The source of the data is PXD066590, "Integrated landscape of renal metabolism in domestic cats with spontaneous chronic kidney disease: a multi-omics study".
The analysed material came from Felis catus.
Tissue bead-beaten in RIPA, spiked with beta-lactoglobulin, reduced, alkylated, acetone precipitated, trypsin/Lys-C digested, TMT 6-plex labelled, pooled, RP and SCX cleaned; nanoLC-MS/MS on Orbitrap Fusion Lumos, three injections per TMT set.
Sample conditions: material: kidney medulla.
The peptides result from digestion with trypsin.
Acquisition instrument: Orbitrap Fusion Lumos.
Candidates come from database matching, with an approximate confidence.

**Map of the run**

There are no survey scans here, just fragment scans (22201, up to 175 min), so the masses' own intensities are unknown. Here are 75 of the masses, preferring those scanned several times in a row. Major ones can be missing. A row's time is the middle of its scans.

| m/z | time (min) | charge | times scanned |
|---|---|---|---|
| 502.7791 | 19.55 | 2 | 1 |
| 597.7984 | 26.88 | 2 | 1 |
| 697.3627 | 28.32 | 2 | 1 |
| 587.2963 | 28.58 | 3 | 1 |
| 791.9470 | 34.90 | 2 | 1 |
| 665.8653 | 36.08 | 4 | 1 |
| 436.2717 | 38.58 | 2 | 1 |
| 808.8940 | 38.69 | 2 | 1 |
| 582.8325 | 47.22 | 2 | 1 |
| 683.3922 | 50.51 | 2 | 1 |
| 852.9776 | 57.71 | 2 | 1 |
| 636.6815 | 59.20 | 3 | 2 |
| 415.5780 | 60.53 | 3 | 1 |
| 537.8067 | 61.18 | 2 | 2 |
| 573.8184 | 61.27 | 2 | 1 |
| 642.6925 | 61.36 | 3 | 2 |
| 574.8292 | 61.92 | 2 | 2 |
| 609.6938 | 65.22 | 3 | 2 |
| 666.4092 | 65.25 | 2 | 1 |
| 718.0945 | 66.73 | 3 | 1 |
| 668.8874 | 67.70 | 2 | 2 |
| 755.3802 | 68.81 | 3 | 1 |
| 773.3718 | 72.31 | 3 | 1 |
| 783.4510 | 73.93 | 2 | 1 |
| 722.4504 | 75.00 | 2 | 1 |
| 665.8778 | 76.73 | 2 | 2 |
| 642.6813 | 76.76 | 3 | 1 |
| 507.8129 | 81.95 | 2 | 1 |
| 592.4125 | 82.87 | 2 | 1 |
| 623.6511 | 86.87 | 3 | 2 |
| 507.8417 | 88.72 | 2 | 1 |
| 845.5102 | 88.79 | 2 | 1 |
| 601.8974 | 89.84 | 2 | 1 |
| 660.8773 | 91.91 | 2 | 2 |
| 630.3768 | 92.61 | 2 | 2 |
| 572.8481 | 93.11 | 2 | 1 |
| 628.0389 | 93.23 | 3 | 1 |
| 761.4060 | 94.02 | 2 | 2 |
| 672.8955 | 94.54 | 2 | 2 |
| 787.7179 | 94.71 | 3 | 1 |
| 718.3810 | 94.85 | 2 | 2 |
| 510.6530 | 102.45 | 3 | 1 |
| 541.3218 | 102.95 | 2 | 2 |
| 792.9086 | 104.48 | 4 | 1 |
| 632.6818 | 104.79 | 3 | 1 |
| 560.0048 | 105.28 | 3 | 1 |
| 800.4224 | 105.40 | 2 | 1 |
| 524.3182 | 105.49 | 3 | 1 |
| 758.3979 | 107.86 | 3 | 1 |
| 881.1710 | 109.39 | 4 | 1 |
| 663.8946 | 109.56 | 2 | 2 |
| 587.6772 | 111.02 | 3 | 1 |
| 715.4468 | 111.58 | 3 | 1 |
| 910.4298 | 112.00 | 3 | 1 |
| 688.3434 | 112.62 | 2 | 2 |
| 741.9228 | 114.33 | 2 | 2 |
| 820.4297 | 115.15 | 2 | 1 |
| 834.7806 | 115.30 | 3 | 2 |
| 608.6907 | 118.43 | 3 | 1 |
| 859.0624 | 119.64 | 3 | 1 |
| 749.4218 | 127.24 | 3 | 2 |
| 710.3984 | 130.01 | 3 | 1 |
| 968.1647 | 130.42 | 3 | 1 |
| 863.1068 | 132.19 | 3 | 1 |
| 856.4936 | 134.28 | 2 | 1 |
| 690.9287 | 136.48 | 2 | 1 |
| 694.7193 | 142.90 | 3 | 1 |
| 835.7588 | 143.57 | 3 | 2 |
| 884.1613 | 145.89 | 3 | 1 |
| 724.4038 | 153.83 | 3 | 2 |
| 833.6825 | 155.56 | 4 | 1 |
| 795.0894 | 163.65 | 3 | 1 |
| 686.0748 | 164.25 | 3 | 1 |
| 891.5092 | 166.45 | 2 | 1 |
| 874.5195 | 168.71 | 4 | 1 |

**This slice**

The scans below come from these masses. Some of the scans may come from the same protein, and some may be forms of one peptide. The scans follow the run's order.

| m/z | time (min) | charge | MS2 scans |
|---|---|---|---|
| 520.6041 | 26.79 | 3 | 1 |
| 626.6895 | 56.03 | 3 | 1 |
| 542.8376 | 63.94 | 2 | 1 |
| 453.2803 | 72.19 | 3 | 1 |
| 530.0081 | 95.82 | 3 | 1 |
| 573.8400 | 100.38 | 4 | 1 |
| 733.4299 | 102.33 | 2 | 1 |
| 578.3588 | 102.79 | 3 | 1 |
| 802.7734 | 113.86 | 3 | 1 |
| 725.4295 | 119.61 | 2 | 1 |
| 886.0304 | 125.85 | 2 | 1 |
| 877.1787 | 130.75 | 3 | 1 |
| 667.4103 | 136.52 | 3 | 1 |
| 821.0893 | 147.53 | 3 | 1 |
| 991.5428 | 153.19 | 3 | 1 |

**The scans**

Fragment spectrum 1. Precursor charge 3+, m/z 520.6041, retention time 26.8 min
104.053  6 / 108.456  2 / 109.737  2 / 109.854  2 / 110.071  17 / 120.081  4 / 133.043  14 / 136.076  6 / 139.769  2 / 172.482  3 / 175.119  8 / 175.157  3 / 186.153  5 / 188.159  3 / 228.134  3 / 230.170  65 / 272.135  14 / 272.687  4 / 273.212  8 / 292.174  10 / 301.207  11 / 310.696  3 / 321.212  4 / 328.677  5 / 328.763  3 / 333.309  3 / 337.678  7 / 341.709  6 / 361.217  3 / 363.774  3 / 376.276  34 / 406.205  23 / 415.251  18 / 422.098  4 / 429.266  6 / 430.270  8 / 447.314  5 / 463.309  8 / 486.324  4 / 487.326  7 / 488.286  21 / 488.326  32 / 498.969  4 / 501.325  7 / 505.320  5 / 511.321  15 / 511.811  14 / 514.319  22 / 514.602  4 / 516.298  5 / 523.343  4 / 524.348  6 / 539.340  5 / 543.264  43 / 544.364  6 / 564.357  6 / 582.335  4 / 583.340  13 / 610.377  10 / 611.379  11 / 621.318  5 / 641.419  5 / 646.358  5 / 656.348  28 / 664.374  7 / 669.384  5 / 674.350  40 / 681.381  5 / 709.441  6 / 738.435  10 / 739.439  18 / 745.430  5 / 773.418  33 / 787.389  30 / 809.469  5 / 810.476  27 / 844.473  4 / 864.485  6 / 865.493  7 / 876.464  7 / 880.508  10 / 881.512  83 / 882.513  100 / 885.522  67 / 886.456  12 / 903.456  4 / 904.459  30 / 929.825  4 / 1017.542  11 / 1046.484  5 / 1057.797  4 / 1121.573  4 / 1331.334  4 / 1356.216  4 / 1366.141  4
Ranking:
1. [TMT6plex]-GQVC[Carbamidomethyl]VMIHSGSR	99%
Fragment matches:
175.12  y1 +R
406.21  y4 +SGS
543.26  y5 +H
272.14  y5²⁺
656.35  y6 +I
328.68  y6²⁺
787.39  y7 +M
886.46  y8 +V
1046.48  y9 +C[Carbamidomethyl]
415.25  b2 +[TMT6plex]-GQ
514.32  b3 +V
674.35  b4 +C[Carbamidomethyl]
773.42  b5 +V
904.46  b6 +M
1017.54  b7 +I
621.32  b9²⁺ +HS
486.32  a3
646.36  a4
876.46  a6
514.60  prec-H2O³⁺
104.05  immonium M
110.07  immonium H
133.04  immonium C(cam)
230.17  tag ion

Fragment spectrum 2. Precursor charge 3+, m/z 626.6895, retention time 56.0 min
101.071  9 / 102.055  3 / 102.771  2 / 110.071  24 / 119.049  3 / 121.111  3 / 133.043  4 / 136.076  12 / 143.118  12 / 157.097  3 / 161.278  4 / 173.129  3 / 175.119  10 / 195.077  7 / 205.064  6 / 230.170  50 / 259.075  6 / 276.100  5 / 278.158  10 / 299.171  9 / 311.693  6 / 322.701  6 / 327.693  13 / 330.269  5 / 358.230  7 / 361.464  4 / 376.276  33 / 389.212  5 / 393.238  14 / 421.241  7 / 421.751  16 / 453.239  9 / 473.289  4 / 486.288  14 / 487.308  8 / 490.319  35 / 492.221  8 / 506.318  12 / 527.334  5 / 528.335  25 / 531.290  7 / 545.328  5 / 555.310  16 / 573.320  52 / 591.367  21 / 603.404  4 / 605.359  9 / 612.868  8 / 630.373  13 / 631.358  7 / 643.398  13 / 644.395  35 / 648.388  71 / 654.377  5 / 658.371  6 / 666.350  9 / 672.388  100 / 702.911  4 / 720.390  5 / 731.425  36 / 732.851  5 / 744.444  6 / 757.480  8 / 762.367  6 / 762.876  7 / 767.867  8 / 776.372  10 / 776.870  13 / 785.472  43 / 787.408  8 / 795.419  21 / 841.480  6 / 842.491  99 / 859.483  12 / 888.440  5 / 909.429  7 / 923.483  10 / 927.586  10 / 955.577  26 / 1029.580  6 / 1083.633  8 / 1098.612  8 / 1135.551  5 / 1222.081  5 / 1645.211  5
Ranking:
1. [TMT6plex]-AGQSVIGLQM[Oxidation]GTNK[TMT6plex]	99%
Fragment matches:
376.28  y1 +K[TMT6plex]
490.32  y2 +N
591.37  y3 +T
648.39  y4 +G
795.42  y5 +M[Oxidation]
923.48  y6 +Q
358.23  b2 +[TMT6plex]-AG
486.29  b3 +Q
573.32  b4 +S
672.39  b5 +V
785.47  b6 +I
842.49  b7 +G
955.58  b8 +L
1083.63  b9 +Q
473.29  y2-NH3
630.37  y4-H2O
631.36  y4-NH3
731.43  y5-CH4SO
389.21  y5-H2O²⁺
859.48  y6-CH4SO
453.24  y6-H2O²⁺
555.31  b4-H2O
654.38  b5-H2O
545.33  a4
644.40  a5
757.48  a6
927.59  a8
605.36  prec-CH4SO³⁺
205.06  int. M[Oxidation]G
276.10  int. QM[Oxidation]
299.17  int. GLQ
101.07  immonium Q
230.17  tag ion

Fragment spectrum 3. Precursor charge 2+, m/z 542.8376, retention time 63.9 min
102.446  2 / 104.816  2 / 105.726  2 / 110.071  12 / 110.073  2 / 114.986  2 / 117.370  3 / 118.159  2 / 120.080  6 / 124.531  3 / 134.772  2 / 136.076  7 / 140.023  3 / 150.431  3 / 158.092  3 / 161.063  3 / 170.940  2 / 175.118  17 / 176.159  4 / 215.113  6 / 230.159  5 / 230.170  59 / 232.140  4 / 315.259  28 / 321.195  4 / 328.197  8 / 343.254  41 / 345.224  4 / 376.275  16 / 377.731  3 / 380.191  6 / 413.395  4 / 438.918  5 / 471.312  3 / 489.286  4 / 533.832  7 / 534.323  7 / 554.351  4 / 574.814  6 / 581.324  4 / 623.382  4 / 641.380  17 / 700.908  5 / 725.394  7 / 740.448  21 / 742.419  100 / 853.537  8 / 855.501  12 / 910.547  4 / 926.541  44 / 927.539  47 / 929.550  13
Ranking:
1. [TMT6plex]-LPNSVLGR	99%
Fragment matches:
175.12  y1 +R
232.14  y2 +G
345.22  y3 +L
742.42  y7
343.25  b1 +[TMT6plex]-L
554.35  b3 +PN
641.38  b4 +S
740.45  b5 +V
853.54  b6 +L
910.55  b7 +G
158.09  y1-NH3
215.11  y2-NH3
328.20  y3-NH3
725.39  y7-NH3
315.26  a1
533.83  prec-H2O²⁺
534.32  prec-NH3²⁺
230.17  tag ion

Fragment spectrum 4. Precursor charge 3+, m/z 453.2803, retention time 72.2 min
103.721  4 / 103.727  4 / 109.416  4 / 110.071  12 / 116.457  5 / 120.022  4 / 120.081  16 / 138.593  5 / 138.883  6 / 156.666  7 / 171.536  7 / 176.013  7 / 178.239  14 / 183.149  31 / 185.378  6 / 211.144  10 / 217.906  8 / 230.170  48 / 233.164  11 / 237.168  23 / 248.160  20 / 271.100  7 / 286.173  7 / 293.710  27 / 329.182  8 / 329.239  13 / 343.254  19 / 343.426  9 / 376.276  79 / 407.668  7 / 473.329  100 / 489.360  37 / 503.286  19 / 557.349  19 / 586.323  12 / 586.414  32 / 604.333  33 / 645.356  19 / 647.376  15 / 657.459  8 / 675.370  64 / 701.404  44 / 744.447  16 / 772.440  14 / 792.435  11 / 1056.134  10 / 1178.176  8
Ranking:
1. [TMT6plex]-LC[Carbamidomethyl]TAPLPK[TMT6plex]	99%
Fragment matches:
376.28  y1 +K[TMT6plex]
473.33  y2 +P
237.17  y2²⁺
586.41  y3 +L
293.71  y3²⁺
343.25  b1 +[TMT6plex]-L
503.29  b2 +C[Carbamidomethyl]
604.33  b3 +T
675.37  b4 +A
586.32  b3-H2O
647.38  a4
183.15  int. PL-CO
211.14  int. PL
230.17  tag ion

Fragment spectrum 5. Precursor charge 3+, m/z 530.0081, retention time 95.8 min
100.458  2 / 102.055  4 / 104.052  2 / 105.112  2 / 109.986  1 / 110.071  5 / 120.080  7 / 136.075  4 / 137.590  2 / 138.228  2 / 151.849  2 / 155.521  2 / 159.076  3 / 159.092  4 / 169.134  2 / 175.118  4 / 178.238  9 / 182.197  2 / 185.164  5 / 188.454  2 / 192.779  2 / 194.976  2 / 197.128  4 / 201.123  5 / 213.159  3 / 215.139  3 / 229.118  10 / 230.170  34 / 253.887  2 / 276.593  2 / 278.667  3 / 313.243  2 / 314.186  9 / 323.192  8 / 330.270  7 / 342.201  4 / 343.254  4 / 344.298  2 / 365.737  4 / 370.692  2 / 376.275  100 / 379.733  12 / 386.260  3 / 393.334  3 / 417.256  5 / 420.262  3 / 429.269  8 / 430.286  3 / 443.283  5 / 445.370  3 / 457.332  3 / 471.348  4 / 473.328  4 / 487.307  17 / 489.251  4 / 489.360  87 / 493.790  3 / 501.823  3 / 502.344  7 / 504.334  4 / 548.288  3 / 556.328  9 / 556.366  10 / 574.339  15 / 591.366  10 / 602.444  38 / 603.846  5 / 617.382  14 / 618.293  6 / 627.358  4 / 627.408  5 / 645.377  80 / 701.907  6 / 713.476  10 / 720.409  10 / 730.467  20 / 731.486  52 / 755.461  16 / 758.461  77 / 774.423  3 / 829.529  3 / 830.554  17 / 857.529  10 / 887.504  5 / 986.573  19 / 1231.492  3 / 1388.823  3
Ranking:
1. SLK[TMT6plex]EAEVLLK[TMT6plex]	99%
Fragment matches:
376.28  y1 +K[TMT6plex]
489.36  y2 +L
602.44  y3 +L
830.55  y5 +EV
201.12  b2 +SL
758.46  b5 +K[TMT6plex]EA
379.73  b5²⁺
887.50  b6 +E
986.57  b7 +V
493.79  b7²⁺
471.35  y2-H2O
730.47  a5
342.20  int. EVL
102.06  immonium E
230.17  tag ion

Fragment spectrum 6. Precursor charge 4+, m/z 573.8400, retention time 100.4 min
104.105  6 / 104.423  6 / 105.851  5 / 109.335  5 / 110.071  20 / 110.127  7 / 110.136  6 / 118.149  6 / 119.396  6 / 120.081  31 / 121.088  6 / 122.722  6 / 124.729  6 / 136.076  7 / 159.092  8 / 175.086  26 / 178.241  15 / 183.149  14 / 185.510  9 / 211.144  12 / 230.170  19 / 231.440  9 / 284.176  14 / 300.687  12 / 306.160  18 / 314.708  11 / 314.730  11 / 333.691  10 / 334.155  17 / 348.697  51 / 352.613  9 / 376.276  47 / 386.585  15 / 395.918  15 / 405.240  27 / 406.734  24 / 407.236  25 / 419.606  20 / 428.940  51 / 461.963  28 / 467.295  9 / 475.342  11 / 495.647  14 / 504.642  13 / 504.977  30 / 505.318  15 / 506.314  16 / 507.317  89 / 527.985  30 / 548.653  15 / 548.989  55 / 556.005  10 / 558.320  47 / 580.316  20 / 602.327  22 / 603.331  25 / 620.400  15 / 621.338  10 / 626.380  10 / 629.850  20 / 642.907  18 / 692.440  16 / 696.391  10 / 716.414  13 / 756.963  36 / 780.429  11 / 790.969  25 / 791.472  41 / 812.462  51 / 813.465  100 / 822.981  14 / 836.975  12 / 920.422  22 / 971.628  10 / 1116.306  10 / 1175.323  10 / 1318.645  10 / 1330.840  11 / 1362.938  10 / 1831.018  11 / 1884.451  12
Ranking:
1. [TMT6plex]-RVDDK[TMT6plex]LVVEC[Carbamidomethyl]IMK[TMT6plex]	99%
Fragment matches:
376.28  y1 +K[TMT6plex]
507.32  y2 +M
620.40  y3 +I
780.43  y4 +C[Carbamidomethyl]
300.69  b3²⁺ +[TMT6plex]-RVD
395.92  b6³⁺ +DK[TMT6plex]L
642.91  b7²⁺ +V
428.94  b7³⁺
692.44  b8²⁺ +V
461.96  b8³⁺
756.96  b9²⁺ +E
504.98  b9³⁺
836.98  b10²⁺ +C[Carbamidomethyl]
558.32  b10³⁺
230.17  tag ion

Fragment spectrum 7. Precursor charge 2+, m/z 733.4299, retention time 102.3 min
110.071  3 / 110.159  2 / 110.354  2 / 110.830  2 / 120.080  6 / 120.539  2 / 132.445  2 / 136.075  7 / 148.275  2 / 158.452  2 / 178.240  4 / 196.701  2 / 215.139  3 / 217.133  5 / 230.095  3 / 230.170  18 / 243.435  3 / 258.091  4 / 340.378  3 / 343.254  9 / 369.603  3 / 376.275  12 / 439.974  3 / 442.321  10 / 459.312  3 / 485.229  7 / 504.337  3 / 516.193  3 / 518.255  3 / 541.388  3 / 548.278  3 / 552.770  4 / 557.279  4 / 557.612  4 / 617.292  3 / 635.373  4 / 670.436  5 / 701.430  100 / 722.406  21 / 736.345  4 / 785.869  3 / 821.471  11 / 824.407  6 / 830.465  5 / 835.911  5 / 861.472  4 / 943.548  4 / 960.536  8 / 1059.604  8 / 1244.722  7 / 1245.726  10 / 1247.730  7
Ranking:
1. [TMT6plex]-LVVEC[Carbamidomethyl]IM[Oxidation]K[TMT6plex]	90%
Fragment matches:
376.28  y1 +K[TMT6plex]
343.25  b1 +[TMT6plex]-L
442.32  b2 +V
541.39  b3 +V
670.44  b4 +E
830.47  b5 +C[Carbamidomethyl]
943.55  b6 +I
459.31  y2-CH4SO
861.47  y5-CH4SO
960.54  y6-CH4SO
1059.60  y7-CH4SO
701.43  prec-CH4SO²⁺
230.17  tag ion

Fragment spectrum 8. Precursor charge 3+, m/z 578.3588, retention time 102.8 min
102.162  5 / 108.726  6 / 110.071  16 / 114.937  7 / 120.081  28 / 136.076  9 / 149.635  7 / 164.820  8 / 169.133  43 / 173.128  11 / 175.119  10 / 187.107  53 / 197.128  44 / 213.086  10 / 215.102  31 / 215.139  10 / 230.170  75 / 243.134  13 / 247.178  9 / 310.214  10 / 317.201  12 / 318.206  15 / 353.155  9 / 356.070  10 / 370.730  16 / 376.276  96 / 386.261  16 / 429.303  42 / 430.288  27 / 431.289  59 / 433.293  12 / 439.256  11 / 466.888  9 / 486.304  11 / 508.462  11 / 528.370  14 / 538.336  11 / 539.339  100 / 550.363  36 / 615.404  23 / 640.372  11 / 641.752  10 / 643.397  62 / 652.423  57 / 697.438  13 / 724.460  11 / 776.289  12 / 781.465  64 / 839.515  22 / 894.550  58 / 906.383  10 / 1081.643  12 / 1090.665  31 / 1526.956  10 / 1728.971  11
Ranking:
1. DVAK[TMT6plex]PVIELYK[TMT6plex]	99%
Fragment matches:
376.28  y1 +K[TMT6plex]
539.34  y2 +Y
652.42  y3 +L
781.47  y4 +E
894.55  y5 +I
1090.67  y7 +PV
724.46  y8²⁺ +K[TMT6plex]
215.10  b2 +DV
643.40  b4 +AK[TMT6plex]
370.73  b5²⁺ +P
839.52  b6 +V
1081.64  b8 +IE
187.11  a2
615.40  a4
169.13  int. PV-CO
197.13  int. PV
215.14  int. IE-CO
243.13  int. IE
310.21  int. PVI
429.30  int. AK[TMT6plex]
439.26  int. PVIE
528.37  int. VAK[TMT6plex]
136.08  immonium Y
230.17  tag ion

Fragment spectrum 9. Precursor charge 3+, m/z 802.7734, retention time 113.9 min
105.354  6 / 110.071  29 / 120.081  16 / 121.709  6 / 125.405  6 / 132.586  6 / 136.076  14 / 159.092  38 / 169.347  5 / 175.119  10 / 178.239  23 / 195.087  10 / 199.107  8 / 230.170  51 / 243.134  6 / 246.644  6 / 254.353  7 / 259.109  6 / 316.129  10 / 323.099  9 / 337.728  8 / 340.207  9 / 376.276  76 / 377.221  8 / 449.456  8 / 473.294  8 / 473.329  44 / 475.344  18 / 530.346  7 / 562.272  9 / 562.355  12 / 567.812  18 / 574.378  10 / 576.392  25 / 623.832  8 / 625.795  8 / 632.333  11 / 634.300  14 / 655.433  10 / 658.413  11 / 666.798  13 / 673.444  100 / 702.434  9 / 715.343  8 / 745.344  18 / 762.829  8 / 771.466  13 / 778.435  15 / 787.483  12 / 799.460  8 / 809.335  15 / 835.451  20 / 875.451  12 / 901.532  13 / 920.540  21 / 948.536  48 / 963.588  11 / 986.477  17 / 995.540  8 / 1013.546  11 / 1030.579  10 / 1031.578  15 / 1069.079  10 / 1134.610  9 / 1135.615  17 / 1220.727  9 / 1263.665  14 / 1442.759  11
Ranking:
1. K[TMT6plex]GFSEGLWEIENNPTVK[TMT6plex]	98%
Fragment matches:
376.28  y1 +K[TMT6plex]
475.34  y2 +V
576.39  y3 +T
673.44  y4 +P
787.48  y5 +N
901.53  y6 +N
1030.58  y7 +E
562.36  b3 +K[TMT6plex]GF
778.44  b5 +SE
835.45  b6 +G
948.54  b7 +L
1134.61  b8 +W
567.81  b8²⁺
1263.67  b9 +E
632.33  b9²⁺
655.43  y4-H2O
1013.55  y7-NH3
920.54  a7
199.11  int. PT
243.13  int. EI
316.13  int. WE
120.08  immonium F
159.09  immonium W
230.17  tag ion

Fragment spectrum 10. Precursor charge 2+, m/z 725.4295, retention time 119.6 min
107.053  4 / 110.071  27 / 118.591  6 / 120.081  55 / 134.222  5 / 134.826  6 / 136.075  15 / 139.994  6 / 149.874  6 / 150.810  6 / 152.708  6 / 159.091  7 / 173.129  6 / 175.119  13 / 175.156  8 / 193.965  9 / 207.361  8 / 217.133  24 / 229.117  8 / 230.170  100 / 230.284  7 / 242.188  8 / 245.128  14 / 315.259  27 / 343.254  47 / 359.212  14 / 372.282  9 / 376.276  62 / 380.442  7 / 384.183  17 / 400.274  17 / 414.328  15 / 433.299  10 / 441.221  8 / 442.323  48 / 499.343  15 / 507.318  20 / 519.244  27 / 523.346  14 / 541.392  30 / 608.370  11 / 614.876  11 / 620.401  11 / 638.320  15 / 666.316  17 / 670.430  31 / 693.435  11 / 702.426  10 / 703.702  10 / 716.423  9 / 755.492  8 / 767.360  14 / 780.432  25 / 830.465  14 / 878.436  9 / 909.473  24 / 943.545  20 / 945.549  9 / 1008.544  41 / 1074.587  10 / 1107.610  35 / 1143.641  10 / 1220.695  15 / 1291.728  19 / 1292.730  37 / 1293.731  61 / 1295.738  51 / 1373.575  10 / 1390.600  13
Relative to scan 7, the neutral mass is about 16.00 Da lighter. Shared peaks include that scan's b1, b2, b3, b4, b5, b6 and y1.
Ranking:
1. [TMT6plex]-LVVEC[Carbamidomethyl]IMK[TMT6plex]	99%
Fragment matches:
376.28  y1 +K[TMT6plex]
507.32  y2 +M
620.40  y3 +I
780.43  y4 +C[Carbamidomethyl]
909.47  y5 +E
1008.54  y6 +V
1107.61  y7 +V
343.25  b1 +[TMT6plex]-L
442.32  b2 +V
541.39  b3 +V
670.43  b4 +E
830.47  b5 +C[Carbamidomethyl]
943.55  b6 +I
1074.59  b7 +M
315.26  a1
414.33  a2
716.42  prec-H2O²⁺
230.17  tag ion

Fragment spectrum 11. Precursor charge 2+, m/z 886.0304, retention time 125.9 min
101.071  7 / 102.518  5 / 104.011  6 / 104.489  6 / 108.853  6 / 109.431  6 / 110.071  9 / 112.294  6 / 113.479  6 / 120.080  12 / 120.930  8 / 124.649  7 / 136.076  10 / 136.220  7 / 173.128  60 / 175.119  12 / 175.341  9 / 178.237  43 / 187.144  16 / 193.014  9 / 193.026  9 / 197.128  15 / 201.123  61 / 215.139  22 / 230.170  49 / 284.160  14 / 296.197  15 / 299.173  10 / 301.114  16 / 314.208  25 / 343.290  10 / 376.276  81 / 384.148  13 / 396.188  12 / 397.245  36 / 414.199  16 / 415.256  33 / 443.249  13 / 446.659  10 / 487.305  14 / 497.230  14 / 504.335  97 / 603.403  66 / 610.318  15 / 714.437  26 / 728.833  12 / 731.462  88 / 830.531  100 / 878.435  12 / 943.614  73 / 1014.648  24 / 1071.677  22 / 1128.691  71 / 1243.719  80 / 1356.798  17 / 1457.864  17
Ranking:
1. SIITLDGGALVQVQK[TMT6plex]	99%
Fragment matches:
376.28  y1 +K[TMT6plex]
504.34  y2 +Q
603.40  y3 +V
731.46  y4 +Q
830.53  y5 +V
943.61  y6 +L
1014.65  y7 +A
1071.68  y8 +G
1128.69  y9 +G
1243.72  y10 +D
1356.80  y11 +L
1457.86  y12 +T
201.12  b2 +SI
314.21  b3 +I
415.26  b4 +T
487.31  y2-NH3
714.44  y4-NH3
296.20  b3-H2O
397.25  b4-H2O
173.13  a2
187.14  int. IT-CO
197.13  int. IT-H2O
215.14  int. IT
299.17  int. GGAL
301.11  int. DGGA
443.25  int. ITLD
101.07  immonium Q
230.17  tag ion

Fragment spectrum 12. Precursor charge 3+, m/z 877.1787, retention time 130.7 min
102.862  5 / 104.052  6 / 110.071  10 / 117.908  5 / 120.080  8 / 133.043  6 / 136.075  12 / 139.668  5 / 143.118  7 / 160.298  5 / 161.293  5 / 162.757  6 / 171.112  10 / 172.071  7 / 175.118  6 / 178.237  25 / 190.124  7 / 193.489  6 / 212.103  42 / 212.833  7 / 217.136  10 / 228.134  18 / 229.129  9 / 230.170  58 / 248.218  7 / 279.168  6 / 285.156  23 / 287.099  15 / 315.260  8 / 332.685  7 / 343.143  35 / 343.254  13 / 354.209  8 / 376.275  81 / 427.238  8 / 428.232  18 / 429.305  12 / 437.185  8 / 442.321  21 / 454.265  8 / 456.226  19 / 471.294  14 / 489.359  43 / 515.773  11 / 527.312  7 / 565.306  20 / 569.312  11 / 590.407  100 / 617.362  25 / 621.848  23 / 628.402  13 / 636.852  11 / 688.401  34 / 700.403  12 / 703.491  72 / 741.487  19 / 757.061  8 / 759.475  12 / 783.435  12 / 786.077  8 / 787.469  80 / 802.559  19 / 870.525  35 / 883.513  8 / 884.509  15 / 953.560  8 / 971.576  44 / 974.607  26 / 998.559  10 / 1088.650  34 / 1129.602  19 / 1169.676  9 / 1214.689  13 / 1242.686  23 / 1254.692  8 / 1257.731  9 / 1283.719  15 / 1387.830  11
Ranking:
1. VAGMAK[TMT6plex]PNMIISVNGDVITIK[TMT6plex]	99%
Fragment matches:
376.28  y1 +K[TMT6plex]
489.36  y2 +I
590.41  y3 +T
703.49  y4 +I
802.56  y5 +V
974.61  y7 +GD
1088.65  y8 +N
1387.83  y11 +ISV
171.11  b2 +VA
228.13  b3 +G
787.47  b6 +MAK[TMT6plex]
998.56  b8 +PN
1129.60  b9 +M
565.31  b9²⁺
1242.69  b10 +I
621.85  b10²⁺
1257.73  y10-NH3
143.12  a2
759.48  a6
1214.69  a10
172.07  int. NG
212.10  int. PN
287.10  int. NGD
343.14  int. PNM
429.31  int. AK[TMT6plex]
456.23  int. PNMI
569.31  int. PNMII
617.36  int. GMAK[TMT6plex]
700.40  int. K[TMT6plex]PNM
104.05  immonium M
230.17  tag ion

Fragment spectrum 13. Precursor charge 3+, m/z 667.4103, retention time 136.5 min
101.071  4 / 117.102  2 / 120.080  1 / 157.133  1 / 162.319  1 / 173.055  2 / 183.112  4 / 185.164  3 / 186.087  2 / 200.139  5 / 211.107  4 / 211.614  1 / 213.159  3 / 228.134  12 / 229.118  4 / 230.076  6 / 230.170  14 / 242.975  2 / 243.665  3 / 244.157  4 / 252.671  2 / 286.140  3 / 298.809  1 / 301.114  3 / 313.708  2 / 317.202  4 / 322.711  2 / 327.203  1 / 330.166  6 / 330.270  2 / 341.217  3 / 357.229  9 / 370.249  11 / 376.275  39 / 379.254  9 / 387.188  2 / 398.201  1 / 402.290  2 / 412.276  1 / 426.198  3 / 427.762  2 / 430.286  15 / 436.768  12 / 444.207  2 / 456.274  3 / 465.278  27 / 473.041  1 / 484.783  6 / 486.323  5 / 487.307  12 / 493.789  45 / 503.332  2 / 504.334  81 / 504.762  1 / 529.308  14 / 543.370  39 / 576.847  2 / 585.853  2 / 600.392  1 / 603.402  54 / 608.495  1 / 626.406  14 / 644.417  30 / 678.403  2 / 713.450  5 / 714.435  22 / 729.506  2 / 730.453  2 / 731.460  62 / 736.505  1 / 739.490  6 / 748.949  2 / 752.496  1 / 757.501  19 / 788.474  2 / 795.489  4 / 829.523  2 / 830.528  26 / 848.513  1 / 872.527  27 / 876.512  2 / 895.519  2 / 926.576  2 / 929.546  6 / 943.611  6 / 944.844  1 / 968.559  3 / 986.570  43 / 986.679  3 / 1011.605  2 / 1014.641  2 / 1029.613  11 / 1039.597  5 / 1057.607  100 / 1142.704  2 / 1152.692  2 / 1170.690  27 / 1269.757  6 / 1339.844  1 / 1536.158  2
Compared with scan 11, this peptide measures about 229.16 Da heavier. The peaks in common include that scan's y1, y2, y3, y4, y5, y6 and y7. Shifted by that mass: that scan's b2 to 430.29, b3 to 543.37, b4 to 644.42.
Ranking:
1. [TMT6plex]-SIITLDGGALVQVQK[TMT6plex]	99%
Fragment matches:
376.28  y1 +K[TMT6plex]
504.33  y2 +Q
252.67  y2²⁺
603.40  y3 +V
731.46  y4 +Q
830.53  y5 +V
943.61  y6 +L
1014.64  y7 +A
317.20  b1 +[TMT6plex]-S
430.29  b2 +I
543.37  b3 +I
644.42  b4 +T
757.50  b5 +L
872.53  b6 +D
929.55  b7 +G
986.57  b8 +G
1057.61  b9 +A
1170.69  b10 +L
1269.76  b11 +V
486.32  y2-H2O
487.31  y2-NH3
244.16  y2-NH3²⁺
713.45  y4-H2O
714.44  y4-NH3
412.28  b2-H2O
626.41  b4-H2O
739.49  b5-H2O
968.56  b8-H2O
1039.60  b9-H2O
402.29  a2
729.51  a5
1029.61  a9
173.06  int. DG
185.16  int. LV-CO
186.09  int. GGA
200.14  int. VQ-CO
213.16  int. LV
228.13  int. VQ
229.12  int. LD
230.08  int. DGG
286.14  int. LDG
301.11  int. DGGA
327.20  int. VQV
330.17  int. TLD
341.22  int. LVQ
387.19  int. TLDG
101.07  immonium Q
230.17  tag ion

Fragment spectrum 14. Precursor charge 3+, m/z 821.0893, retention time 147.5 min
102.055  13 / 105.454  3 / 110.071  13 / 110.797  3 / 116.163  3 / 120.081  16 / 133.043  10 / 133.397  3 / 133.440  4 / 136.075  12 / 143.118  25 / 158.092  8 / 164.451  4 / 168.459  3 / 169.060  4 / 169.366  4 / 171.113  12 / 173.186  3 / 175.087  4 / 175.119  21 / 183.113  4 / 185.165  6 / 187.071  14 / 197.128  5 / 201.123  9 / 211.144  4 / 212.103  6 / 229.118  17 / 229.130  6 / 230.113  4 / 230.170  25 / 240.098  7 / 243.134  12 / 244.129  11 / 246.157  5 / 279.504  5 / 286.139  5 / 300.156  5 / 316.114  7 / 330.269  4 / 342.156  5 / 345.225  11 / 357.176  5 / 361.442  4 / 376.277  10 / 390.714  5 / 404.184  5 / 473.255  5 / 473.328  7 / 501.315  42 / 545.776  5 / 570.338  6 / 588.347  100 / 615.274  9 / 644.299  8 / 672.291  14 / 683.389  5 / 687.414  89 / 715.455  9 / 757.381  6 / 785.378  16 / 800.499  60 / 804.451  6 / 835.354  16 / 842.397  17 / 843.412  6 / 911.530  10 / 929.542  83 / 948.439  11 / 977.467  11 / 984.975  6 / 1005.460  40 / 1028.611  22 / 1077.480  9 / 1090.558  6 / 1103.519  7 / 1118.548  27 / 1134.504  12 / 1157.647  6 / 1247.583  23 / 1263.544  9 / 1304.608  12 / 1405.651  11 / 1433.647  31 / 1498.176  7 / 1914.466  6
Ranking:
1. AVC[Carbamidomethyl]GFHLGYLEGEVELVSGVVAR	99%
Fragment matches:
175.12  y1 +R
246.16  y2 +A
345.23  y3 +V
501.32  y5 +GV
588.35  y6 +S
687.41  y7 +V
800.50  y8 +L
929.54  y9 +E
1028.61  y10 +V
1157.65  y11 +E
171.11  b2 +AV
672.29  b6
785.38  b7 +L
842.40  b8 +G
1005.46  b9 +Y
1118.55  b10 +L
1247.58  b11 +E
1304.61  b12 +G
1433.65  b13 +E
158.09  y1-NH3
229.13  y2-NH3
570.34  y6-H2O
911.53  y9-H2O
143.12  a2
644.30  a6
757.38  a7
977.47  a9
1405.65  a13
169.06  int. EG-H2O
187.07  int. EG
201.12  int. EV-CO
229.12  int. EV
243.13  int. LE
244.13  int. VSG
286.14  int. GEV
300.16  int. LEG
316.11  int. EGE
342.16  int. GFH
102.06  immonium E
110.07  immonium H
120.08  immonium F
133.04  immonium C(cam)
136.08  immonium Y

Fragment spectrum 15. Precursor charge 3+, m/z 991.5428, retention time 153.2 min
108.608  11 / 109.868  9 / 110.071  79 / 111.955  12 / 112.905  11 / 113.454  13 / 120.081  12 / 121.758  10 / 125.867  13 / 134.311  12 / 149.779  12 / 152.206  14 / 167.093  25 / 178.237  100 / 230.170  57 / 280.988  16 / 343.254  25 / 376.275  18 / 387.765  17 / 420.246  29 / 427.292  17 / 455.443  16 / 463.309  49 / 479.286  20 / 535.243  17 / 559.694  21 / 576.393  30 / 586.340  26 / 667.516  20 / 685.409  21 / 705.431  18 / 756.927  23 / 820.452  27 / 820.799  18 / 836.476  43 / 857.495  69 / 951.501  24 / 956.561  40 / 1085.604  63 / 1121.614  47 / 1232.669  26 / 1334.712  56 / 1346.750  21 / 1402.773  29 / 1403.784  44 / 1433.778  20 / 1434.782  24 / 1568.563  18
Ranking:
1. [TMT6plex]-LGADVTAVEFLGHVGGVGIDMEISK[TMT6plex]	99%
Fragment matches:
376.28  y1 +K[TMT6plex]
463.31  y2 +S
576.39  y3 +I
705.43  y4 +E
836.48  y5 +M
951.50  y6 +D
1121.61  y8 +GI
1334.71  y11 +GGV
1433.78  y12 +V
343.25  b1 +[TMT6plex]-L
586.34  b4 +GAD
685.41  b5 +V
857.50  b7 +TA
956.56  b8 +V
1085.60  b9 +E
1232.67  b10 +F
1402.77  b12 +LG
110.07  immonium H
120.08  immonium F
230.17  tag ion
1403.78  b12+i
1434.78  y12+i

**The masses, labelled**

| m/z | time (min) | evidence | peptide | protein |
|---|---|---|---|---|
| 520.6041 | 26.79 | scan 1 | [TMT6plex]-GQVC[Carbamidomethyl]VMIHSGSR | RTCB |
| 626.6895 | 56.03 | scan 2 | [TMT6plex]-AGQSVIGLQM[Oxidation]GTNK[TMT6plex] | CNN3 |
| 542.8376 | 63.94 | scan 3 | [TMT6plex]-LPNSVLGR | EHD2 |
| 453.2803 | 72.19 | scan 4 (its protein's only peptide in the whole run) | [TMT6plex]-LC[Carbamidomethyl]TAPLPK[TMT6plex] | CFP (rests on one peptide) |
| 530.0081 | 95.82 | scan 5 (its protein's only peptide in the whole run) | SLK[TMT6plex]EAEVLLK[TMT6plex] | EVPL (rests on one peptide) |
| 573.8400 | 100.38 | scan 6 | [TMT6plex]-RVDDK[TMT6plex]LVVEC[Carbamidomethyl]IMK[TMT6plex] | FABP4 |
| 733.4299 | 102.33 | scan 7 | [TMT6plex]-LVVEC[Carbamidomethyl]IM[Oxidation]K[TMT6plex] | FABP4 |
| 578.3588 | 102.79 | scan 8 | DVAK[TMT6plex]PVIELYK[TMT6plex] | AK4 |
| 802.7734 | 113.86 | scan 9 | K[TMT6plex]GFSEGLWEIENNPTVK[TMT6plex] | HDGF |
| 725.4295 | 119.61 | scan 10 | [TMT6plex]-LVVEC[Carbamidomethyl]IMK[TMT6plex] | FABP4 |
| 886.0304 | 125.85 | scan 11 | SIITLDGGALVQVQK[TMT6plex] | FABP4 |
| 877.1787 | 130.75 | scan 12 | VAGMAK[TMT6plex]PNMIISVNGDVITIK[TMT6plex] | FABP4 |
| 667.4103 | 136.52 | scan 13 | [TMT6plex]-SIITLDGGALVQVQK[TMT6plex] | FABP4 |
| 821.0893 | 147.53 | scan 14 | AVC[Carbamidomethyl]GFHLGYLEGEVELVSGVVAR | VAT1 |
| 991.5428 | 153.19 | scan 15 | [TMT6plex]-LGADVTAVEFLGHVGGVGIDMEISK[TMT6plex] | DLD |

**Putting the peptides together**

- Scans 6, 7, 10, 11, 12 and 13: 4 peptides of Cytosolic fatty-acid binding proteins domain-containing protein (FABP4, A0ABI7W7X0). These scans cover residues 33-53, 83-97 and 109-121 of its 132 residues.